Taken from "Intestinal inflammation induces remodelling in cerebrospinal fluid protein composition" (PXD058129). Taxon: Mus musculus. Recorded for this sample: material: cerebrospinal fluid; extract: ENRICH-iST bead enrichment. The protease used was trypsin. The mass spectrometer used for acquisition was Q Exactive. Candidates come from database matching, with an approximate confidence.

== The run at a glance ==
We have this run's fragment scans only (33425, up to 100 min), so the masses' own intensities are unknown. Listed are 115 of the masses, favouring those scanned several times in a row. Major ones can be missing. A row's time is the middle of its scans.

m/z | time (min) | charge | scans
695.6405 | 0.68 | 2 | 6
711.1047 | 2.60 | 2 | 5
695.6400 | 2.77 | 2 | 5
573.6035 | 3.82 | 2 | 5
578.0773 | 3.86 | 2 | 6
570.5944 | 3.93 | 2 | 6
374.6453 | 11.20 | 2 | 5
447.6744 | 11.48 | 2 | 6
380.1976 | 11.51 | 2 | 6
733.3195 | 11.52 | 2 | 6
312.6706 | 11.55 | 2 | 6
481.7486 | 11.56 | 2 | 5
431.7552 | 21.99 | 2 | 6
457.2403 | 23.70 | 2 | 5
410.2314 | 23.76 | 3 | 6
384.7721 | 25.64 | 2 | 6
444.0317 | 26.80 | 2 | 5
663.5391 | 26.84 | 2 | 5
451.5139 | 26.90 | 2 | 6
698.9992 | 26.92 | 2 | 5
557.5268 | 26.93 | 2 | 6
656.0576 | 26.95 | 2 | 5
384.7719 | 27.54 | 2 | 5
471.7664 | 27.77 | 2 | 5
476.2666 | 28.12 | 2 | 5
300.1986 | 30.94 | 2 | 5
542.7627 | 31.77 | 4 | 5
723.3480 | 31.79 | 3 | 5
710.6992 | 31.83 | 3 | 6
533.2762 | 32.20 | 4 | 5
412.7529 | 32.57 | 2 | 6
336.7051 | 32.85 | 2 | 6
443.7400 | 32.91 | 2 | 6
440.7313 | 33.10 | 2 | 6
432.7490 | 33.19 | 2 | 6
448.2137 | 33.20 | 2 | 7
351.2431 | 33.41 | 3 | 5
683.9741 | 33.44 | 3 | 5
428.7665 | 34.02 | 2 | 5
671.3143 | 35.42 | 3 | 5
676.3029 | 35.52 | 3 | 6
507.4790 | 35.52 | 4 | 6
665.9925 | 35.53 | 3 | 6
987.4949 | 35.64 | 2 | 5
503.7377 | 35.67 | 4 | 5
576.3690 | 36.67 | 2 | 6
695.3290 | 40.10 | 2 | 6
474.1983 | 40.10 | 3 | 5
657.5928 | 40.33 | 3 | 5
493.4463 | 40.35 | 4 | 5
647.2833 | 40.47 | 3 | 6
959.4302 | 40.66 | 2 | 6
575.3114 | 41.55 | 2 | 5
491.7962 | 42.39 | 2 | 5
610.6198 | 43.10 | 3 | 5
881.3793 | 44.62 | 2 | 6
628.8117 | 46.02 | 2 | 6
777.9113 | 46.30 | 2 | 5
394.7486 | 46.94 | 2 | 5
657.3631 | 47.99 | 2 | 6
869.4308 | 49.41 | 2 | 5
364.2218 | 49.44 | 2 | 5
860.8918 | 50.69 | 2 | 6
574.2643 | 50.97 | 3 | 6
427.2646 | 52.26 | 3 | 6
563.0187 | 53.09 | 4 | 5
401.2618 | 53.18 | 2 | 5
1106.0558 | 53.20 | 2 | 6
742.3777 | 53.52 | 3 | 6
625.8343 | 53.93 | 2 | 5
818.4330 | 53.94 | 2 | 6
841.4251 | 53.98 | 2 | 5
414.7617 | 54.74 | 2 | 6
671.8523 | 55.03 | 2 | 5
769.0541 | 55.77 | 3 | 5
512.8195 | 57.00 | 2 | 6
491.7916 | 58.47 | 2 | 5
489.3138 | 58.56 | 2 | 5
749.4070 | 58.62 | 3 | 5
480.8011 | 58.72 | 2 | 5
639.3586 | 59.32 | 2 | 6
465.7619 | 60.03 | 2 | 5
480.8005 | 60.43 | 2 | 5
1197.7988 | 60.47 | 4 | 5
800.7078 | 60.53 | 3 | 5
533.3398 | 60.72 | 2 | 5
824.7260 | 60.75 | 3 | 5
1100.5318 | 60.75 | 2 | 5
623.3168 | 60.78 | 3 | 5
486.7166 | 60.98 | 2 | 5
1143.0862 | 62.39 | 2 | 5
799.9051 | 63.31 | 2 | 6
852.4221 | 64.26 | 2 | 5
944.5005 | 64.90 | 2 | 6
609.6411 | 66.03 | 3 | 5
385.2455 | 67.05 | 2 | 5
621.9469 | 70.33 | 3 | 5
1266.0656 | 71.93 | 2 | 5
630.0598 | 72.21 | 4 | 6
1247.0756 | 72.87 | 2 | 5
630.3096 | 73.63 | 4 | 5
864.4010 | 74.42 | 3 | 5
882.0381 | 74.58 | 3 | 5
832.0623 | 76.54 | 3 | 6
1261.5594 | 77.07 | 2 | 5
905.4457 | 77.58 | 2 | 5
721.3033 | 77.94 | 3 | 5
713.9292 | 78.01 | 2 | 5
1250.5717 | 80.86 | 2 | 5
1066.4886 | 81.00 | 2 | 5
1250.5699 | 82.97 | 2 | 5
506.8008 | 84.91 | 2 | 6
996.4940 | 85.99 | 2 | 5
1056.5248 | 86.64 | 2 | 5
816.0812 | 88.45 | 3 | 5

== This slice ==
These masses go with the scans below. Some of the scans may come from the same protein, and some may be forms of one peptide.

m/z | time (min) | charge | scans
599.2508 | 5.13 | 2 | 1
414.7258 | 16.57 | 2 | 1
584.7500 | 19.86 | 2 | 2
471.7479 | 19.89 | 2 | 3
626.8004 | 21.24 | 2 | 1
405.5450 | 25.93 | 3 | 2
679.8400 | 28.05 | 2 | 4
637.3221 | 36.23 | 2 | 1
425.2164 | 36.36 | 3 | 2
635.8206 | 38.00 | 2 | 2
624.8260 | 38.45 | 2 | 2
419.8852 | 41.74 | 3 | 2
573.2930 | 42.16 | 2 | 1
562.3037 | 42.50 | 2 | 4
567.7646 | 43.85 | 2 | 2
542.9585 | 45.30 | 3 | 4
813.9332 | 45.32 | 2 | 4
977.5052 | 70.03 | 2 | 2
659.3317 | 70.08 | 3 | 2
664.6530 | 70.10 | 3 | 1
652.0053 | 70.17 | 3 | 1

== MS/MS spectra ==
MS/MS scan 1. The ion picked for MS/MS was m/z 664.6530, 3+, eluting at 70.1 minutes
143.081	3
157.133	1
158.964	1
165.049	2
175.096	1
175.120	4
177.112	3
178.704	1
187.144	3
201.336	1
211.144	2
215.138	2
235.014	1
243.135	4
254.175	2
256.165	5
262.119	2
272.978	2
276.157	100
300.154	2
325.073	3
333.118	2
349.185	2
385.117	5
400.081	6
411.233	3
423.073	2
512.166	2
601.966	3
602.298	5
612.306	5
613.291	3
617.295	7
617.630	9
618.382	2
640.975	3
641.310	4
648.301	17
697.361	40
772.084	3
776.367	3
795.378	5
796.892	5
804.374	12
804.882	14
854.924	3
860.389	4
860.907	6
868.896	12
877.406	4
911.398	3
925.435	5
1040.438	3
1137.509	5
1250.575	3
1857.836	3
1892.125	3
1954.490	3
Sequences that fit:
1) AALEGFLAALQGDPPQAER with a calcium ion in place of two protons (+37.947 Da); the site is not settled, possible, 40%
2) another sequence or form, possible, 60%
Assignments:
- 143.081: b2
- 175.120: y1
- 256.165: b3
- 300.154: int(LEG)
- 349.185: y6 2+
- 617.295: y17 3+
- 617.630: y17 3+ isotope
- 640.975: y18 3+
- 641.310: y18 3+ isotope
- 697.361: y6
- 795.378: y15-H2O 2+
- 804.374: y15 2+
- 804.882: y15 2+ isotope
- 860.389: y16-NH3 2+
- 868.896: y16 2+
- 925.435: y17 2+

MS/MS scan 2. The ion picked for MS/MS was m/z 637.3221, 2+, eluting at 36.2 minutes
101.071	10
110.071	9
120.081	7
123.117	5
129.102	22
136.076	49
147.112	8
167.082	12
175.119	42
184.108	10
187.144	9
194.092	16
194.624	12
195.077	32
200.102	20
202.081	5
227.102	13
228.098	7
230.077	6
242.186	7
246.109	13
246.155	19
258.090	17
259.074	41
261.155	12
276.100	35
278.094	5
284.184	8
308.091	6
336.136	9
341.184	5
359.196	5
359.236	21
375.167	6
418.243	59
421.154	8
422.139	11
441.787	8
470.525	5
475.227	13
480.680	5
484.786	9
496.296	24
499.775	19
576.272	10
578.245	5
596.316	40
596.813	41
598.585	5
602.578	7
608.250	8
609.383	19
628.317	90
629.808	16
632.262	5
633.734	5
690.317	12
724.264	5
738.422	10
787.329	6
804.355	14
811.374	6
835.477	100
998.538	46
Sequences that fit:
1) QM[Oxidation]YPELHIAR, confident, 99%
Assignments:
- 101.071: a1
- 110.071: immonium H
- 136.076: immonium Y
- 175.119: y1
- 227.102: int(PE)
- 246.155: y2
- 258.090: b2-H2O
- 259.074: b2-NH3
- 276.100: b2
- 359.236: y3
- 375.167: b3-CH4SO
- 418.243: y7 2+
- 421.154: b3-H2O
- 422.139: b3-NH3
- 496.296: y4
- 499.775: y8 2+
- 609.383: y5
- 628.317: precursor-H2O 2+
- 738.422: y6
- 835.477: y7
- 998.538: y8

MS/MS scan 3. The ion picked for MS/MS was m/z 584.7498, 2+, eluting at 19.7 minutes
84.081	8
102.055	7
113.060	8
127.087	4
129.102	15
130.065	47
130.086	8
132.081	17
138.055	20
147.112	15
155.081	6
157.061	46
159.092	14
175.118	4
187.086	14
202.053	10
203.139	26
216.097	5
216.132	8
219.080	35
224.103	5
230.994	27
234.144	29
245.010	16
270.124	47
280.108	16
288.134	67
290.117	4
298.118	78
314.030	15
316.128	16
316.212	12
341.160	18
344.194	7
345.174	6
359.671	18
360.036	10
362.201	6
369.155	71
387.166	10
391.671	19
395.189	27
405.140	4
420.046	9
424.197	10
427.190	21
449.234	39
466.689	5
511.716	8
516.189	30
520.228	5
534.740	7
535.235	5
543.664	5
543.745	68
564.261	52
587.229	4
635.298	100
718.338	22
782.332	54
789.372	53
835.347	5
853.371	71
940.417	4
Sequences that fit:
1) EWAM[Oxidation]ADSQSK, confident, 99%
Assignments:
- 84.081: immonium K-NH3
- 102.055: a1
- 129.102: y1-H2O
- 130.086: y1-NH3
- 147.112: y1
- 159.092: immonium W
- 216.097: int(SQ)
- 216.132: y2-H2O
- 219.080: int(AM[Oxidation])
- 234.144: y2
- 288.134: a2
- 290.117: int(AM[Oxidation]A)
- 298.118: b2-H2O
- 316.128: b2
- 344.194: y3-H2O
- 345.174: y3-NH3
- 359.671: y7-CH4SO 2+
- 362.201: y3
- 369.155: b3-H2O
- 387.166: b3
- 391.671: y7 2+
- 395.189: y8-CH4SO 2+
- 427.190: y8 2+
- 449.234: y4
- 511.716: y9-NH3 2+
- 516.189: b4-H2O
- 520.228: y9 2+
- 564.261: y5
- 587.229: b5-H2O
- 635.298: y6
- 718.338: y7-CH4SO
- 782.332: y7
- 789.372: y8-CH4SO
- 853.371: y8

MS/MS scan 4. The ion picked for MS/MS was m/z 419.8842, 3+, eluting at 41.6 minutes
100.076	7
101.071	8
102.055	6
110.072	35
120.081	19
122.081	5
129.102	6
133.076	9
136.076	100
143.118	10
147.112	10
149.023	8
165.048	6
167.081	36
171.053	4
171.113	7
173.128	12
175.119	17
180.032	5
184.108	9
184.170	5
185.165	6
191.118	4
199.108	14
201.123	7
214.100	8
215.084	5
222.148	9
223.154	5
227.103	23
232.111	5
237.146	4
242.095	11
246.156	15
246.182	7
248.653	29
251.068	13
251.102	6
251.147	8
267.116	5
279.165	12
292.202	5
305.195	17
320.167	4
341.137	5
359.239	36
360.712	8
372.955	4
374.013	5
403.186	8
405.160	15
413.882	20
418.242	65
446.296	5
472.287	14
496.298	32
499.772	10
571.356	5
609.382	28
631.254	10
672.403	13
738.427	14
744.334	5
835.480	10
Against scan 2, this peptide measures about 16.00 Da lighter. The peaks in common include scan 2's y2, y3, y4, y5, y6, y7, y7 2+ and y8 2+.
Sequences that fit:
1) QMYPELHIAR, confident, 99%
Assignments:
- 101.071: a1
- 102.055: immonium E
- 110.072: immonium H
- 136.076: immonium Y
- 175.119: y1
- 199.108: int(PE-CO)
- 227.103: int(PE)
- 232.111: a2
- 242.095: b2-H2O
- 246.156: y2
- 248.653: y4 2+
- 279.165: y7 3+
- 305.195: y5 2+
- 359.239: y3
- 360.712: y6-H2O 2+
- 405.160: b3-H2O
- 413.882: precursor-H2O 3+
- 418.242: y7 2+
- 496.298: y4
- 499.772: y8 2+
- 609.382: y5
- 631.254: b5-H2O
- 738.427: y6
- 744.334: b6-H2O
- 835.480: y7

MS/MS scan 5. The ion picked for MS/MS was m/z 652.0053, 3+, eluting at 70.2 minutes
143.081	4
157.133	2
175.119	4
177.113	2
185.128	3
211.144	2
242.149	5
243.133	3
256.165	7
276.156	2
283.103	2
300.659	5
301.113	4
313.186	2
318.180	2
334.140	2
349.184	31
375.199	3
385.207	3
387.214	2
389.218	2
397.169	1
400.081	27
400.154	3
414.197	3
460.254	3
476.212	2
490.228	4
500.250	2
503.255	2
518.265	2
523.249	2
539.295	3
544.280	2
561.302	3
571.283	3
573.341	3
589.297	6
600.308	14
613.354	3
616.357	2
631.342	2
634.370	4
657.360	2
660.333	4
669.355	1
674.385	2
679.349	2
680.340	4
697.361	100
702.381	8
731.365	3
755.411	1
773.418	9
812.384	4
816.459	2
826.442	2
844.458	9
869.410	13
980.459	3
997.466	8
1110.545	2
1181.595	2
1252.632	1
Sequences that fit:
1) AALEGFLAALQGDPPQAER, confident, 99%
Assignments:
- 143.081: b2
- 157.133: int(AL-CO)
- 175.119: y1
- 185.128: int(AL)
- 242.149: int(LQ)
- 243.133: int(LE)
- 256.165: b3
- 300.659: y5 2+
- 301.113: int(QGD)
- 313.186: int(ALQ)
- 318.180: int(GFL)
- 334.140: int(EGF)
- 349.184: y6 2+
- 375.199: y3
- 385.207: b4
- 389.218: int(GFLA)
- 414.197: int(LQGD)
- 490.228: y9-H2O 2+
- 503.255: y4
- 523.249: int(PPQAE)
- 561.302: a6
- 571.283: b6-H2O
- 589.297: b6
- 600.308: y5
- 674.385: a7
- 679.349: y6-H2O
- 680.340: y6-NH3
- 697.361: y6
- 702.381: b7
- 755.411: b8-H2O
- 773.418: b8
- 812.384: y7
- 816.459: a9
- 826.442: b9-H2O
- 844.458: b9
- 869.410: y8
- 997.466: y9
- 1110.545: y10
- 1181.595: y11
- 1252.632: y12

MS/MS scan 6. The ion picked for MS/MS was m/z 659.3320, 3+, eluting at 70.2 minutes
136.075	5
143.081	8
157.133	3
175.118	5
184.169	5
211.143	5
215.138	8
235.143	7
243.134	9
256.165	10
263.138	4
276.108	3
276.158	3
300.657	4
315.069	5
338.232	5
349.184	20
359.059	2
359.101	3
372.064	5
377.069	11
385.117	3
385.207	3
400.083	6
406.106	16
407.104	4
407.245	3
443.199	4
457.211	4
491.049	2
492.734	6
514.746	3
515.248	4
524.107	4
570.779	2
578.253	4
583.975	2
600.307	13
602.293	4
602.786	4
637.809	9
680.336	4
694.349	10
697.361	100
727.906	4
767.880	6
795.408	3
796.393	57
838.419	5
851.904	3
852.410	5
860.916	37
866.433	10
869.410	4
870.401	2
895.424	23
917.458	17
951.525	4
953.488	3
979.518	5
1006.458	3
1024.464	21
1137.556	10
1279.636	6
Sequences that fit: no peptide assigned

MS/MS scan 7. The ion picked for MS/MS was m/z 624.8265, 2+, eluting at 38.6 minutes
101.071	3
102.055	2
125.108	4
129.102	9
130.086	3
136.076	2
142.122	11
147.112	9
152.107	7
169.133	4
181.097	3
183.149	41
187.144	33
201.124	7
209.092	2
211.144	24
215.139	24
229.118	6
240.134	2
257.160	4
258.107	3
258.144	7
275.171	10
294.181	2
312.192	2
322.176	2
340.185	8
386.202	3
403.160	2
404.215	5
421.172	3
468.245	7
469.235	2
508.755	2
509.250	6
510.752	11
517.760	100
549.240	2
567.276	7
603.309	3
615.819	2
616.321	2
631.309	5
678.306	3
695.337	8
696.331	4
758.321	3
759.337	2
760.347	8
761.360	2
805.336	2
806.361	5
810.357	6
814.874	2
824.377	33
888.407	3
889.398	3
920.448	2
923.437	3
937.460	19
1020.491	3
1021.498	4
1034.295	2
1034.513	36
Sequences that fit:
1) LTPLEQYEQK, confident, 99%
Assignments:
- 101.071: immonium Q
- 102.055: immonium E
- 129.102: y1-H2O
- 130.086: y1-NH3
- 136.076: immonium Y
- 147.112: y1
- 183.149: int(PL-CO)
- 187.144: a2
- 211.144: int(PL)
- 215.139: b2
- 257.160: y2-H2O
- 258.107: int(EQ)
- 258.144: y2-NH3
- 275.171: y2
- 294.181: b3-H2O
- 312.192: b3
- 322.176: int(PLE-H2O)
- 340.185: int(PLE)
- 386.202: y3-H2O
- 403.160: int(EQY-H2O)
- 404.215: y3
- 421.172: int(EQY)
- 468.245: int(PLEQ)
- 469.235: y7 2+
- 508.755: y8-H2O 2+
- 509.250: y8-NH3 2+
- 517.760: y8 2+
- 567.276: y4
- 615.819: precursor-H2O 2+
- 616.321: precursor-H2O 2+ isotope
- 631.309: int(PLEQY)
- 678.306: y5-NH3
- 695.337: y5
- 760.347: int(PLEQYE)
- 806.361: y6-H2O
- 824.377: y6
- 937.460: y7
- 1034.513: y8

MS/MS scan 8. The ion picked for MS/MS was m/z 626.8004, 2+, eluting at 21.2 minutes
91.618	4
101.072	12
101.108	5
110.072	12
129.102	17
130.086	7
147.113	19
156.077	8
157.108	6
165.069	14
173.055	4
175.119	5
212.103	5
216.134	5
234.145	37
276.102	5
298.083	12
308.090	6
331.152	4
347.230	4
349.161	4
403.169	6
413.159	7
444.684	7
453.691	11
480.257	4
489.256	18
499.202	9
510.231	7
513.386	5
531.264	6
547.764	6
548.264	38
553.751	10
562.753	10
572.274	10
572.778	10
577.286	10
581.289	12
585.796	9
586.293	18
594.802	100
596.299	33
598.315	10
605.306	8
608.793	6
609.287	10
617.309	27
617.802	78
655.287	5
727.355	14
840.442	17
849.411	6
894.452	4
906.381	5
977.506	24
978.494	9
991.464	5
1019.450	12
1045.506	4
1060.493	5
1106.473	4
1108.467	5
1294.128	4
Sequences that fit: unassigned

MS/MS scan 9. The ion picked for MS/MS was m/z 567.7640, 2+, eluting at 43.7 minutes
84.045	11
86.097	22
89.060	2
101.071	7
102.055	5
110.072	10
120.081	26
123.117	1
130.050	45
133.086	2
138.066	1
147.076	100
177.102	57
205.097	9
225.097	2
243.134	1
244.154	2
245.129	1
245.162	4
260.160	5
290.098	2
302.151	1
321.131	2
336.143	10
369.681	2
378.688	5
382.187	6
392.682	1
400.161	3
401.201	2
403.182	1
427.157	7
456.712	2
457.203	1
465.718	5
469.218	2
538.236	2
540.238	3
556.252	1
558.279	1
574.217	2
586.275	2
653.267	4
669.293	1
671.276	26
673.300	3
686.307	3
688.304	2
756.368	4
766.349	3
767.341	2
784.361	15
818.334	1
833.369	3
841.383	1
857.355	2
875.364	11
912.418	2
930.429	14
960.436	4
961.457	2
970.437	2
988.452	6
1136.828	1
Sequences that fit:
1) GFPFHSSDIQ, confident, 99%
Assignments:
- 84.045: immonium Q-NH3
- 86.097: immonium L/I
- 101.071: immonium Q
- 110.072: immonium H
- 120.081: immonium F
- 130.050: y1-NH3
- 147.076: y1
- 177.102: a2
- 205.097: b2
- 225.097: int(HS)
- 243.134: y2-NH3
- 245.129: int(FP)
- 260.160: y2
- 290.098: int(SSD)
- 302.151: b3
- 382.187: int(PFH)
- 403.182: int(SSDI)
- 427.157: int(HSSD)
- 456.712: y8-H2O 2+
- 457.203: y8-NH3 2+
- 465.718: y8 2+
- 469.218: int(PFHS)
- 556.252: int(PFHSS)
- 558.279: a5
- 586.275: b5
- 671.276: int(PFHSSD)
- 673.300: b6
- 686.307: y6
- 833.369: y7
- 857.355: b8-H2O
- 875.364: b8
- 912.418: y8-H2O
- 930.429: y8
- 970.437: b9-H2O
- 988.452: b9

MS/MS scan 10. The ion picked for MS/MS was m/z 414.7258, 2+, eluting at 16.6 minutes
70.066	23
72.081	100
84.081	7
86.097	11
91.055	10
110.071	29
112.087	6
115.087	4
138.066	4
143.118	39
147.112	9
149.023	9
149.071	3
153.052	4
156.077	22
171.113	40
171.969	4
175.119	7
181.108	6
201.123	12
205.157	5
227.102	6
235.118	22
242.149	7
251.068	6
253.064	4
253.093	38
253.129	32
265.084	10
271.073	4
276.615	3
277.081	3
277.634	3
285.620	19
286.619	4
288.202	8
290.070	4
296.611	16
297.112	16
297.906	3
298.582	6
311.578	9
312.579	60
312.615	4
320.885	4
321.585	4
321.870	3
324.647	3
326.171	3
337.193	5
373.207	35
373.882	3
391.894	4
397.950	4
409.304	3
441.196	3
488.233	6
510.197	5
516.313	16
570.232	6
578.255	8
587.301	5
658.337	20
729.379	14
Sequences that fit:
1) VAAVDPEK, confident, 99%
Assignments:
- 70.066: immonium P
- 72.081: immonium V
- 84.081: immonium K-NH3
- 143.118: a2
- 147.112: y1
- 171.113: b2
- 242.149: b3
- 373.207: y3
- 441.196: int(VDPE)
- 488.233: y4
- 587.301: y5
- 658.337: y6
- 729.379: y7

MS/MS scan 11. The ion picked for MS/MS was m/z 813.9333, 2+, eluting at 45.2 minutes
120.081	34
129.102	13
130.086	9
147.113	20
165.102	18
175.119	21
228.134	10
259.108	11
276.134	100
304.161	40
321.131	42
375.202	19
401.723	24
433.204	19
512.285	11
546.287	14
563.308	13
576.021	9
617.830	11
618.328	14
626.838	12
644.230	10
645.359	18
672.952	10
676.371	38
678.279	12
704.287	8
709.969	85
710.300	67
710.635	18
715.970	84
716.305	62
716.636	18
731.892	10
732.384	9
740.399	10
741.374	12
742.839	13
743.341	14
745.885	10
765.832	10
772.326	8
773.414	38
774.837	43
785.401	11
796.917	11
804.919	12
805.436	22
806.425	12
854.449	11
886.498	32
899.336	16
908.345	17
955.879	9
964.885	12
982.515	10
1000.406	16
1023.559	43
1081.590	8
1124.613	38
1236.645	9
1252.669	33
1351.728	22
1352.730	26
Sequences that fit:
1) FQVQTHLQVIEER, confident, 99%
Assignments:
- 120.081: immonium F
- 175.119: y1
- 228.134: int(QV)
- 259.108: b2-NH3
- 276.134: b2
- 304.161: y2
- 375.202: b3
- 433.204: y3
- 512.285: y8 2+
- 546.287: y4
- 617.830: y10-H2O 2+
- 618.328: y10-NH3 2+
- 626.838: y10 2+
- 645.359: y5
- 676.371: y11 2+
- 731.892: y12-NH3 2+
- 740.399: y12 2+
- 741.374: b6
- 773.414: y6
- 804.919: precursor-H2O 2+
- 854.449: b7
- 886.498: y7
- 982.515: b8
- 1023.559: y8
- 1081.590: b9
- 1124.613: y9
- 1252.669: y10
- 1351.728: y11
- 1352.730: y11 isotope

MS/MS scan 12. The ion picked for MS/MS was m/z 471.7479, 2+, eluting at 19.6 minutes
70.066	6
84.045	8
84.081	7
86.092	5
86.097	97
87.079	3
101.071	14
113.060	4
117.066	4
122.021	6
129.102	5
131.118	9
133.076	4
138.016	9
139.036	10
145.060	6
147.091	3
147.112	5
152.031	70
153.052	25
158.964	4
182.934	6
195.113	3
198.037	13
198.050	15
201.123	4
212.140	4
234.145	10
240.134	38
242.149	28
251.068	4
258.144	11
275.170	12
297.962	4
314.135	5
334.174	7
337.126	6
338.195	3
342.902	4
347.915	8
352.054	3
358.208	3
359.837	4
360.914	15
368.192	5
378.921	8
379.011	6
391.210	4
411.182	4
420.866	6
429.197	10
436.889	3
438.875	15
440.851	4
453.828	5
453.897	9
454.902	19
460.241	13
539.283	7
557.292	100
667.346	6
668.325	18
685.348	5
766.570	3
Sequences that fit:
1) GSLQPPESK, confident, 99%
Assignments:
- 70.066: immonium P
- 84.045: immonium E-H2O
- 84.081: immonium K-NH3
- 86.097: immonium L/I
- 101.071: immonium Q
- 117.066: a2
- 129.102: y1-H2O
- 145.060: b2
- 147.112: y1
- 195.113: int(PP)
- 201.123: int(SL)
- 234.145: y2
- 240.134: b3-H2O
- 242.149: int(LQ)
- 258.144: b3
- 314.135: int(PES)
- 334.174: y6-H2O 2+
- 368.192: b4-H2O
- 391.210: y7-NH3 2+
- 460.241: y4
- 539.283: y5-H2O
- 557.292: y5
- 667.346: y6-H2O
- 668.325: y6-NH3
- 685.348: y6

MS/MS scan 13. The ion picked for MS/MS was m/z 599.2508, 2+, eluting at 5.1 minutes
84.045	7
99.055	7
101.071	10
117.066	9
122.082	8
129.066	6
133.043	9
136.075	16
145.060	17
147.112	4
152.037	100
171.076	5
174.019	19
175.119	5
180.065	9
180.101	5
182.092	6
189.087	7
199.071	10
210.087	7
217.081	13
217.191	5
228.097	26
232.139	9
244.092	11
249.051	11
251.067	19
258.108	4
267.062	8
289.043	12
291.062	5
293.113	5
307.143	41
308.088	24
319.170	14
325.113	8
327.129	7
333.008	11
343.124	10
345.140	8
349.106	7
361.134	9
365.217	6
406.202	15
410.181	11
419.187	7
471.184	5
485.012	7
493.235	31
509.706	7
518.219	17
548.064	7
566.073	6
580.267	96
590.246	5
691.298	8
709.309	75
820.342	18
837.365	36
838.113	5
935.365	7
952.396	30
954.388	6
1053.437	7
Sequences that fit:
1) GSTDQESSSSGR, confident, 99%
Assignments:
- 84.045: immonium E-H2O
- 101.071: immonium Q
- 117.066: a2
- 145.060: b2
- 171.076: int(ST-H2O)
- 175.119: y1
- 189.087: int(ST)
- 199.071: int(TD-H2O)
- 217.081: int(TD)
- 228.097: b3-H2O
- 232.139: y2
- 244.092: int(DQ)
- 258.108: int(QE)
- 319.170: y3
- 327.129: int(TDQ-H2O)
- 343.124: b4-H2O
- 345.140: int(TDQ)
- 361.134: b4
- 406.202: y4
- 410.181: y8-H2O 2+
- 419.187: y8 2+
- 471.184: b5-H2O
- 493.235: y5
- 518.219: y10-H2O 2+
- 580.267: y6
- 590.246: precursor-H2O 2+
- 691.298: y7-H2O
- 709.309: y7
- 820.342: y8-NH3
- 837.365: y8
- 935.365: y9-NH3
- 952.396: y9
- 1053.437: y10

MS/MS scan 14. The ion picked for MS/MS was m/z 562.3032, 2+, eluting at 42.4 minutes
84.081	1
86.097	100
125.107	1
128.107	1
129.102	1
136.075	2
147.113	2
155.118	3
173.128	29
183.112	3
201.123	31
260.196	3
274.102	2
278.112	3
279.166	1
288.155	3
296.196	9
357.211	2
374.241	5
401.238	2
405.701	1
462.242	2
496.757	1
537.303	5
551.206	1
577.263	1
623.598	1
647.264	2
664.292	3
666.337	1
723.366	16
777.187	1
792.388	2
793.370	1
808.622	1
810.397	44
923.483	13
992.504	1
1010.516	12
Sequences that fit:
1) LSISGEYNLK, confident, 99%
Assignments:
- 84.081: immonium K-NH3
- 86.097: immonium L/I
- 129.102: y1-H2O
- 136.075: immonium Y
- 147.113: y1
- 173.128: a2
- 183.112: b2-H2O
- 201.123: b2
- 260.196: y2
- 274.102: int(SGE)
- 278.112: int(YN)
- 288.155: int(SIS)
- 296.196: b3-H2O
- 357.211: y3-NH3
- 374.241: y3
- 401.238: b4
- 405.701: y7 2+
- 462.242: y8 2+
- 496.757: y9-H2O 2+
- 537.303: y4
- 723.366: y6
- 792.388: y7-H2O
- 793.370: y7-NH3
- 810.397: y7
- 923.483: y8
- 992.504: y9-H2O
- 1010.516: y9

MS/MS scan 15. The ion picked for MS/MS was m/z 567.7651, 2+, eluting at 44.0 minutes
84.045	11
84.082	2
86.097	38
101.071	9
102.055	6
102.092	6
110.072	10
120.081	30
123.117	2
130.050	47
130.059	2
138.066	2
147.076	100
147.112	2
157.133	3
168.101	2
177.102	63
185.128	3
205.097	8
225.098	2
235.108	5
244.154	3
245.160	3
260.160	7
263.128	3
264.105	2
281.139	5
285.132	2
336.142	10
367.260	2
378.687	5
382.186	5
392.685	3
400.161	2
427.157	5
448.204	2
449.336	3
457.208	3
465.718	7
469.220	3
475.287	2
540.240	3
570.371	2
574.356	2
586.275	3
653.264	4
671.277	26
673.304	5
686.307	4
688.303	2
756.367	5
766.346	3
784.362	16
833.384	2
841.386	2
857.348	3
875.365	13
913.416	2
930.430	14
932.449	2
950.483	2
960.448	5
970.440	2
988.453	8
Same precursor as scan 9 and at about the same time. Shared peaks include that scan's b8, b9, y1, y2, y6, y7, y8 and y8 2+.
Sequences that fit:
1) GFPFHSSDIQ, confident, 99%
Assignments:
- 84.045: immonium Q-NH3
- 86.097: immonium L/I
- 101.071: immonium Q
- 110.072: immonium H
- 120.081: immonium F
- 130.050: y1-NH3
- 147.076: y1
- 177.102: a2
- 205.097: b2
- 225.098: int(HS)
- 260.160: y2
- 285.132: int(FH)
- 382.186: int(PFH)
- 427.157: int(HSSD)
- 457.208: y8-NH3 2+
- 465.718: y8 2+
- 469.220: int(PFHS)
- 586.275: b5
- 671.277: int(PFHSSD)
- 673.304: b6
- 686.307: y6
- 833.384: y7
- 857.348: b8-H2O
- 875.365: b8
- 913.416: y8-NH3
- 930.430: y8
- 970.440: b9-H2O
- 988.453: b9

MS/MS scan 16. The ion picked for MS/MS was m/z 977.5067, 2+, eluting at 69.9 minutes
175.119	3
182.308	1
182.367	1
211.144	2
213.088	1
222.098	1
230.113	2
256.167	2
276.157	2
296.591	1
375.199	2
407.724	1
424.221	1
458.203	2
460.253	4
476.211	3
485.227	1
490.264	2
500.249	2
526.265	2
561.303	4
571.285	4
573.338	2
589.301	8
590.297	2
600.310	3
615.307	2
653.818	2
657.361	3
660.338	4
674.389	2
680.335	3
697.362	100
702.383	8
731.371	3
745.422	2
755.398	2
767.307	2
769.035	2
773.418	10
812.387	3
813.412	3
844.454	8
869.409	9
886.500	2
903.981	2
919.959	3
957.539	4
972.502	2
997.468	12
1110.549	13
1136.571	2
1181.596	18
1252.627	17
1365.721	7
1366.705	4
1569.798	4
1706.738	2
The same neutral mass as scan 5, at another charge and at about the same time. The peaks in common include that scan's y5, y6, y7, y8, y9, y10, y11 and y12.
Sequences that fit:
1) AALEGFLAALQGDPPQAER, confident, 99%
Assignments:
- 175.119: y1
- 213.088: int(DP)
- 256.167: b3
- 375.199: y3
- 424.221: b5-H2O
- 561.303: a6
- 571.285: b6-H2O
- 589.301: b6
- 600.310: y5
- 674.389: a7
- 680.335: y6-NH3
- 697.362: y6
- 702.383: b7
- 745.422: a8
- 755.398: b8-H2O
- 773.418: b8
- 812.387: y7
- 844.454: b9
- 869.409: y8
- 957.539: b10
- 997.468: y9
- 1110.549: y10
- 1181.596: y11
- 1252.627: y12
- 1365.721: y13
- 1569.798: y15

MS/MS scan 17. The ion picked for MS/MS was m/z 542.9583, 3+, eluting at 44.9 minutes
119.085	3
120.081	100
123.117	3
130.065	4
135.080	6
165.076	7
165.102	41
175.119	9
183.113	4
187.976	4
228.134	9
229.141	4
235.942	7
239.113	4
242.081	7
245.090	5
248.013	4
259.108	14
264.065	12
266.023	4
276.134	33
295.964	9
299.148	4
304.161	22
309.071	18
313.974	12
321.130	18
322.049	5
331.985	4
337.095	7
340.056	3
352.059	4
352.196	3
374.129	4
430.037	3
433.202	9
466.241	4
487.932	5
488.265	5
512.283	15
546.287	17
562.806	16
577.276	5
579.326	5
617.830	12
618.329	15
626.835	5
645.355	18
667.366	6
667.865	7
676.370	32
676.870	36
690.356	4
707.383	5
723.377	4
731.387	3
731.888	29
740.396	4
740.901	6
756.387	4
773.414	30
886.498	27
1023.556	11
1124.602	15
Same neutral mass as scan 11, in a different charge state and at about the same time. Recurring here: scan 11's y6, y7, y8, y8 2+, y9, y10 2+, y11 2+ and y12 2+.
Sequences that fit:
1) FQVQTHLQVIEER, confident, 99%
Assignments:
- 120.081: immonium F
- 175.119: y1
- 228.134: int(QV)
- 239.113: int(TH)
- 259.108: b2-NH3
- 276.134: b2
- 304.161: y2
- 352.196: int(THL)
- 433.202: y3
- 466.241: int(VQTH)
- 512.283: y8 2+
- 546.287: y4
- 562.806: y9 2+
- 617.830: y10-H2O 2+
- 618.329: y10-H2O 2+ isotope
- 626.835: y10 2+
- 645.355: y5
- 667.366: y11-H2O 2+
- 667.865: y11-H2O 2+ isotope
- 676.370: y11 2+
- 676.870: y11 2+ isotope
- 731.387: y12-H2O 2+
- 731.888: y12-NH3 2+
- 740.396: y12 2+
- 740.901: y12 2+ isotope
- 756.387: y6-NH3
- 773.414: y6
- 886.498: y7
- 1023.556: y8
- 1124.602: y9

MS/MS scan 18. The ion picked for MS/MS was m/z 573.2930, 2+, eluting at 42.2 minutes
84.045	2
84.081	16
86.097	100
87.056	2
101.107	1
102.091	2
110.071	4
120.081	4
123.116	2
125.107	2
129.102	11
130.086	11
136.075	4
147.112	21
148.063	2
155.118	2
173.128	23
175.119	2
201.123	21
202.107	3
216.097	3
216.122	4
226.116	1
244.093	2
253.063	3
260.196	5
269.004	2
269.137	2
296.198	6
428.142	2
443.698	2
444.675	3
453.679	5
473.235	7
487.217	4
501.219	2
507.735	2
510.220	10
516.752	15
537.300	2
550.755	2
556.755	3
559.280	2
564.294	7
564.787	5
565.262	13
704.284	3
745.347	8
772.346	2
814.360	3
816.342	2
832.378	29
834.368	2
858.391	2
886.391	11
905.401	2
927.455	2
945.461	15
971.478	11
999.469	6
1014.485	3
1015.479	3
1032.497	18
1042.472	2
Compared with scan 14, this peptide measures about 21.98 Da heavier. Shared peaks include that scan's b2, y1, y2 and y4. Moved by the same mass, divided by the ion's charge: that scan's y6 to 745.347, y7 to 832.378, y8 to 945.461, y8 2+ to 473.235, y9 to 1032.497.
Sequences that fit:
1) LSISGEYNLK + a sodium ion in place of a proton (+21.982 Da) (site open), probable, 90%
Assignments:
- 84.081: immonium K-NH3
- 86.097: immonium L/I
- 87.056: immonium N
- 101.107: immonium K
- 129.102: y1-H2O
- 130.086: y1-NH3
- 136.075: immonium Y
- 147.112: y1
- 173.128: a2
- 201.123: b2
- 260.196: y2
- 296.198: b3-H2O
- 473.235: y8 2+
- 516.752: y9 2+
- 537.300: y4
- 745.347: y6
- 772.346: b7
- 832.378: y7
- 858.391: a8
- 886.391: b8
- 927.455: y8-H2O
- 945.461: y8
- 971.478: a9
- 999.469: b9
- 1014.485: y9-H2O
- 1015.479: y9-H2O isotope
- 1032.497: y9

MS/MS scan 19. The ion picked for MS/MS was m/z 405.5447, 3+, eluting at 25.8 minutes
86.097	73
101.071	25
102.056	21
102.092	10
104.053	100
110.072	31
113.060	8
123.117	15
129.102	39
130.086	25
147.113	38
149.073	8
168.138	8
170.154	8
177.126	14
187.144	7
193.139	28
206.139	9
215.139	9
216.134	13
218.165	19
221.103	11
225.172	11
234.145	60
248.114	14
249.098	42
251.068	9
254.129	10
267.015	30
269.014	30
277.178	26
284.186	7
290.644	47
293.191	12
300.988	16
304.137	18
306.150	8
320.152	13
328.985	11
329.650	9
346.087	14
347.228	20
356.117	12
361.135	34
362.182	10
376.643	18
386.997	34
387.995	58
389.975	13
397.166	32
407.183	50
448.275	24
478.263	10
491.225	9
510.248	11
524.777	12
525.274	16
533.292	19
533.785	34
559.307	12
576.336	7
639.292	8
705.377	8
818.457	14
Sequences that fit:
1) MQHLEQTLSK, confident, 99%
Assignments:
- 86.097: immonium L/I
- 101.071: immonium Q
- 102.056: immonium E
- 104.053: immonium M
- 110.072: immonium H
- 129.102: y1-H2O
- 130.086: y1-NH3
- 147.113: y1
- 187.144: int(TL-CO)
- 215.139: int(TL)
- 216.134: y2-H2O
- 234.145: y2
- 320.152: b5 2+
- 347.228: y3
- 397.166: b3
- 448.275: y4
- 478.263: y8 2+
- 510.248: b4
- 533.292: y9-H2O 2+
- 533.785: y9-NH3 2+
- 559.307: y5-NH3
- 576.336: y5
- 639.292: b5
- 705.377: y6
- 818.457: y7

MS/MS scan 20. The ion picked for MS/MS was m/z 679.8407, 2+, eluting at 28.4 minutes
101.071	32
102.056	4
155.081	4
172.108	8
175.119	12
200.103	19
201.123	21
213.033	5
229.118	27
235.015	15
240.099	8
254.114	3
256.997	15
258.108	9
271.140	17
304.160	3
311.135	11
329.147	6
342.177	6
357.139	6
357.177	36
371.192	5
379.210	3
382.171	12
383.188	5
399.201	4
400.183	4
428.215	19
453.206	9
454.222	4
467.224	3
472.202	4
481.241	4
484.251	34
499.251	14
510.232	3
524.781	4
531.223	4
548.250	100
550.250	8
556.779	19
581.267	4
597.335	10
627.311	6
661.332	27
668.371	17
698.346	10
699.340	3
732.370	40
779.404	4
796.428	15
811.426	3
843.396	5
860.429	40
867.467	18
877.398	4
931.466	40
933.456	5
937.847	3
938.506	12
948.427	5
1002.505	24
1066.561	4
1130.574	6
Sequences that fit:
1) VEQAAQAIPM[Oxidation]ER, confident, 99%
Assignments:
- 101.071: immonium Q
- 102.056: immonium E
- 172.108: int(QA-CO)
- 175.119: y1
- 200.103: int(QA)
- 201.123: a2
- 229.118: b2
- 240.099: int(EQ-H2O)
- 258.108: int(EQ)
- 271.140: int(QAA)
- 304.160: y2
- 311.135: int(EQA-H2O)
- 329.147: int(EQA)
- 342.177: int(AAQA)
- 357.177: b3
- 399.201: int(QAAQ)
- 400.183: int(EQAA)
- 428.215: b4
- 481.241: b5-H2O
- 484.251: y4-CH4SO
- 499.251: b5
- 531.223: y4-NH3
- 548.250: y4
- 556.779: y10-H2O 2+
- 597.335: y5-CH4SO
- 627.311: b6
- 661.332: y5
- 668.371: y6-CH4SO
- 698.346: b7
- 732.370: y6
- 796.428: y7-CH4SO
- 811.426: b8
- 843.396: y7-NH3
- 860.429: y7
- 867.467: y8-CH4SO
- 931.466: y8
- 938.506: y9-CH4SO
- 1002.505: y9
- 1066.561: y10-CH4SO

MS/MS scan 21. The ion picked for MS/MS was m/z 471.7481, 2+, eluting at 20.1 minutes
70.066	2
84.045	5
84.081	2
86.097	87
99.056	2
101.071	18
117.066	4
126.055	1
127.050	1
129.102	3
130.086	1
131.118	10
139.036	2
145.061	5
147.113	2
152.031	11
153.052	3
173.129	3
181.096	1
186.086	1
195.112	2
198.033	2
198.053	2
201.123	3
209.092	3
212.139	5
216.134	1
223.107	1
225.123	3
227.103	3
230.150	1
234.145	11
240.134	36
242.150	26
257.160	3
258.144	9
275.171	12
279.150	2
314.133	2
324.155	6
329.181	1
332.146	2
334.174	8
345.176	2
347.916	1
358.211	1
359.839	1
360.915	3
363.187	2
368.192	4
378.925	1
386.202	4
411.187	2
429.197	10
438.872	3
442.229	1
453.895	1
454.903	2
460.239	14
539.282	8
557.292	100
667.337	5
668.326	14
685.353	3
Same precursor as scan 12. Shared peaks include scan 12's b2, b3, y1, y2, y4, y5 and y6.
Sequences that fit:
1) GSLQPPESK, confident, 99%
Assignments:
- 70.066: immonium P
- 84.045: immonium E-H2O
- 84.081: immonium K-NH3
- 86.097: immonium L/I
- 101.071: immonium Q
- 117.066: a2
- 127.050: b2-H2O
- 129.102: y1-H2O
- 130.086: y1-NH3
- 145.061: b2
- 147.113: y1
- 173.129: int(SL-CO)
- 195.112: int(PP)
- 201.123: int(SL)
- 209.092: int(PE-H2O)
- 216.134: y2-H2O
- 227.103: int(PE)
- 230.150: a3
- 234.145: y2
- 240.134: b3-H2O
- 242.150: int(LQ)
- 258.144: b3
- 279.150: y5 2+
- 314.133: int(PES)
- 324.155: int(PPE)
- 329.181: int(SLQ)
- 334.174: y6-H2O 2+
- 345.176: y3-H2O
- 358.211: a4
- 363.187: y3
- 368.192: b4-H2O
- 386.202: b4
- 411.187: int(PPES)
- 442.229: y4-H2O
- 460.239: y4
- 539.282: y5-H2O
- 557.292: y5
- 667.337: y6-H2O
- 668.326: y6-NH3
- 685.353: y6

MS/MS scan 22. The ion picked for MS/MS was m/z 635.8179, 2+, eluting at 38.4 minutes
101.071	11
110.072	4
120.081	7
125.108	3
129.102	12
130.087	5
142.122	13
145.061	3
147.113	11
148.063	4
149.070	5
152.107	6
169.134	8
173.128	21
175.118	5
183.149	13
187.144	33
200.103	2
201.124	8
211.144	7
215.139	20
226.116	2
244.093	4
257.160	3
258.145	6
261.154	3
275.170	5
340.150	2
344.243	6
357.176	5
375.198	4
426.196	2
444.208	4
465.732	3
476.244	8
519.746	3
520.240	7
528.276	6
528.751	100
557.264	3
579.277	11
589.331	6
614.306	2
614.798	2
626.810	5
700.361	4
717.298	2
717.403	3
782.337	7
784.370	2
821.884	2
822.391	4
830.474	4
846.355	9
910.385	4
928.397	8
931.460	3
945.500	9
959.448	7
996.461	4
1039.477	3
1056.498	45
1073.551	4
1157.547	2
Relative to scan 7, the neutral mass is about 21.98 Da heavier. Recurring here: scan 7's b2, y1 and y2. Moved by the same mass, divided by the ion's charge: that scan's y3 to 426.196, y6 to 846.355, y7 to 959.448, y8 to 1056.498, y8 2+ to 528.751.
Sequences that fit:
1) LTPLEQYEQK, carrying a sodium ion in place of a proton (+21.982 Da) at an undetermined site, probable, 90%
Assignments:
- 101.071: immonium Q
- 129.102: y1-H2O
- 130.087: y1-NH3
- 147.113: y1
- 183.149: int(PL-CO)
- 187.144: a2
- 211.144: int(PL)
- 215.139: b2
- 257.160: y2-H2O
- 258.145: y2-NH3
- 275.170: y2
- 426.196: y3
- 519.746: y8-H2O 2+
- 520.240: y8-NH3 2+
- 528.751: y8 2+
- 579.277: y9 2+
- 626.810: precursor-H2O 2+
- 782.337: int(PLEQYE[Cation:Na])
- 846.355: y6
- 959.448: y7
- 996.461: b8
- 1039.477: y8-NH3
- 1056.498: y8
- 1157.547: y9

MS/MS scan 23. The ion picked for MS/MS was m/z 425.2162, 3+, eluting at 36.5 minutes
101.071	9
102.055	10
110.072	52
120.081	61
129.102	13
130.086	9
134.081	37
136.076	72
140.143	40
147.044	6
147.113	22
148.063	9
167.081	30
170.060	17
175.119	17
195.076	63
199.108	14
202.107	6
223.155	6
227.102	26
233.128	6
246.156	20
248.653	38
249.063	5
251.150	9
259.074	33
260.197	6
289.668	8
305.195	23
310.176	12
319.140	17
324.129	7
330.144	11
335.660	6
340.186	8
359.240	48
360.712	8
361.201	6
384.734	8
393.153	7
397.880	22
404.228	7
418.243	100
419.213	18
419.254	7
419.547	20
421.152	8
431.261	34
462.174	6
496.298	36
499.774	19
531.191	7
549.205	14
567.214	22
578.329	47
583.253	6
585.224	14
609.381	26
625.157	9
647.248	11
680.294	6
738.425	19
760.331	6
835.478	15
Same neutral mass as scan 2, at another charge and at about the same time. Recurring here: that scan's y2, y3, y4, y5, y6, y7, y7 2+ and y8 2+.
Sequences that fit:
1) QM[Oxidation]YPELHIAR, confident, 99%
Assignments:
- 101.071: a1
- 102.055: immonium E
- 110.072: immonium H
- 136.076: immonium Y
- 175.119: y1
- 199.108: int(PE-CO)
- 223.155: int(LH-CO)
- 227.102: int(PE)
- 246.156: y2
- 248.653: y4 2+
- 251.150: int(LH)
- 259.074: b2-NH3
- 305.195: y5 2+
- 340.186: int(PEL)
- 359.240: y3
- 360.712: y6-H2O 2+
- 361.201: y6-NH3 2+
- 418.243: y7 2+
- 419.213: precursor-H2O 3+
- 419.547: precursor-H2O 3+ isotope
- 421.152: b3-H2O
- 496.298: y4
- 499.774: y8 2+
- 609.381: y5
- 647.248: b5-H2O
- 738.425: y6
- 760.331: b6-H2O
- 835.478: y7

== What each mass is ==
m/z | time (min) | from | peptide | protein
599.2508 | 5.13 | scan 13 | GSTDQESSSSGR | Aplp1
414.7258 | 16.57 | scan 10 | VAAVDPEK | Aplp1
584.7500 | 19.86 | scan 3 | EWAM[Oxidation]ADSQSK | Aplp1
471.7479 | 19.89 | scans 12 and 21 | GSLQPPESK | Aplp1
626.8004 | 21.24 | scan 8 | unlabelled | -
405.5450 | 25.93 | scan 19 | MQHLEQTLSK | Serpina1c (or a close relative)
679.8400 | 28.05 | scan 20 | VEQAAQAIPM[Oxidation]ER | Aplp1
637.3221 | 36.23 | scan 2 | QM[Oxidation]YPELHIAR | Aplp1
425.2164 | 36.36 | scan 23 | QM[Oxidation]YPELHIAR | Aplp1
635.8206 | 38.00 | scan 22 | LTPLEQYEQK, carrying a sodium ion in place of a proton (+21.982 Da) at an undetermined site | Aplp1
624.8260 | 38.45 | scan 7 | LTPLEQYEQK | Aplp1
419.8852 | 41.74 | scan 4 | QMYPELHIAR | Aplp1
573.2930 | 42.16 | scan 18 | LSISGEYNLK plus a sodium ion in place of a proton (+21.982 Da), site not determined | Serpina1c (or a close relative)
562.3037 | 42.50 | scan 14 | LSISGEYNLK | Serpina1c (or a close relative)
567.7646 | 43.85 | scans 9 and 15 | GFPFHSSDIQ | Aplp1
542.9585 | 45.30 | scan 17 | FQVQTHLQVIEER | Aplp1
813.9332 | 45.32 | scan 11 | FQVQTHLQVIEER | Aplp1
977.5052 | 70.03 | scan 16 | AALEGFLAALQGDPPQAER | Aplp1
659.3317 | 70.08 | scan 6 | unlabelled | -
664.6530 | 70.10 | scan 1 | AALEGFLAALQGDPPQAER + a calcium ion in place of two protons (+37.947 Da) (site open) (only a guess) | Aplp1, if the peptide is right
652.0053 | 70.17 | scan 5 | AALEGFLAALQGDPPQAER | Aplp1

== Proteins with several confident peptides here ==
- Scans 2, 3, 4, 5, 7, 9, 10, 11, 12, 13, 15, 16, 17, 20, 21, 22 and 23: 10 peptides of Amyloid beta precursor like protein 1 (Aplp1, Q03157). These scans cover residues 97-118, 335-344, 394-412, 438-445, 451-463, 512-520, 530-541, 544-553 and 561-570 of its 654 residues. Scan 1 may belong here too.
- Scans 14, 18 and 19: 2 peptides of Alpha-1-antitrypsin 1-3 (Serpina1c, Q00896). These scans cover residues 278-287 and 309-318 of its 412 residues. Each could also come from a close relative.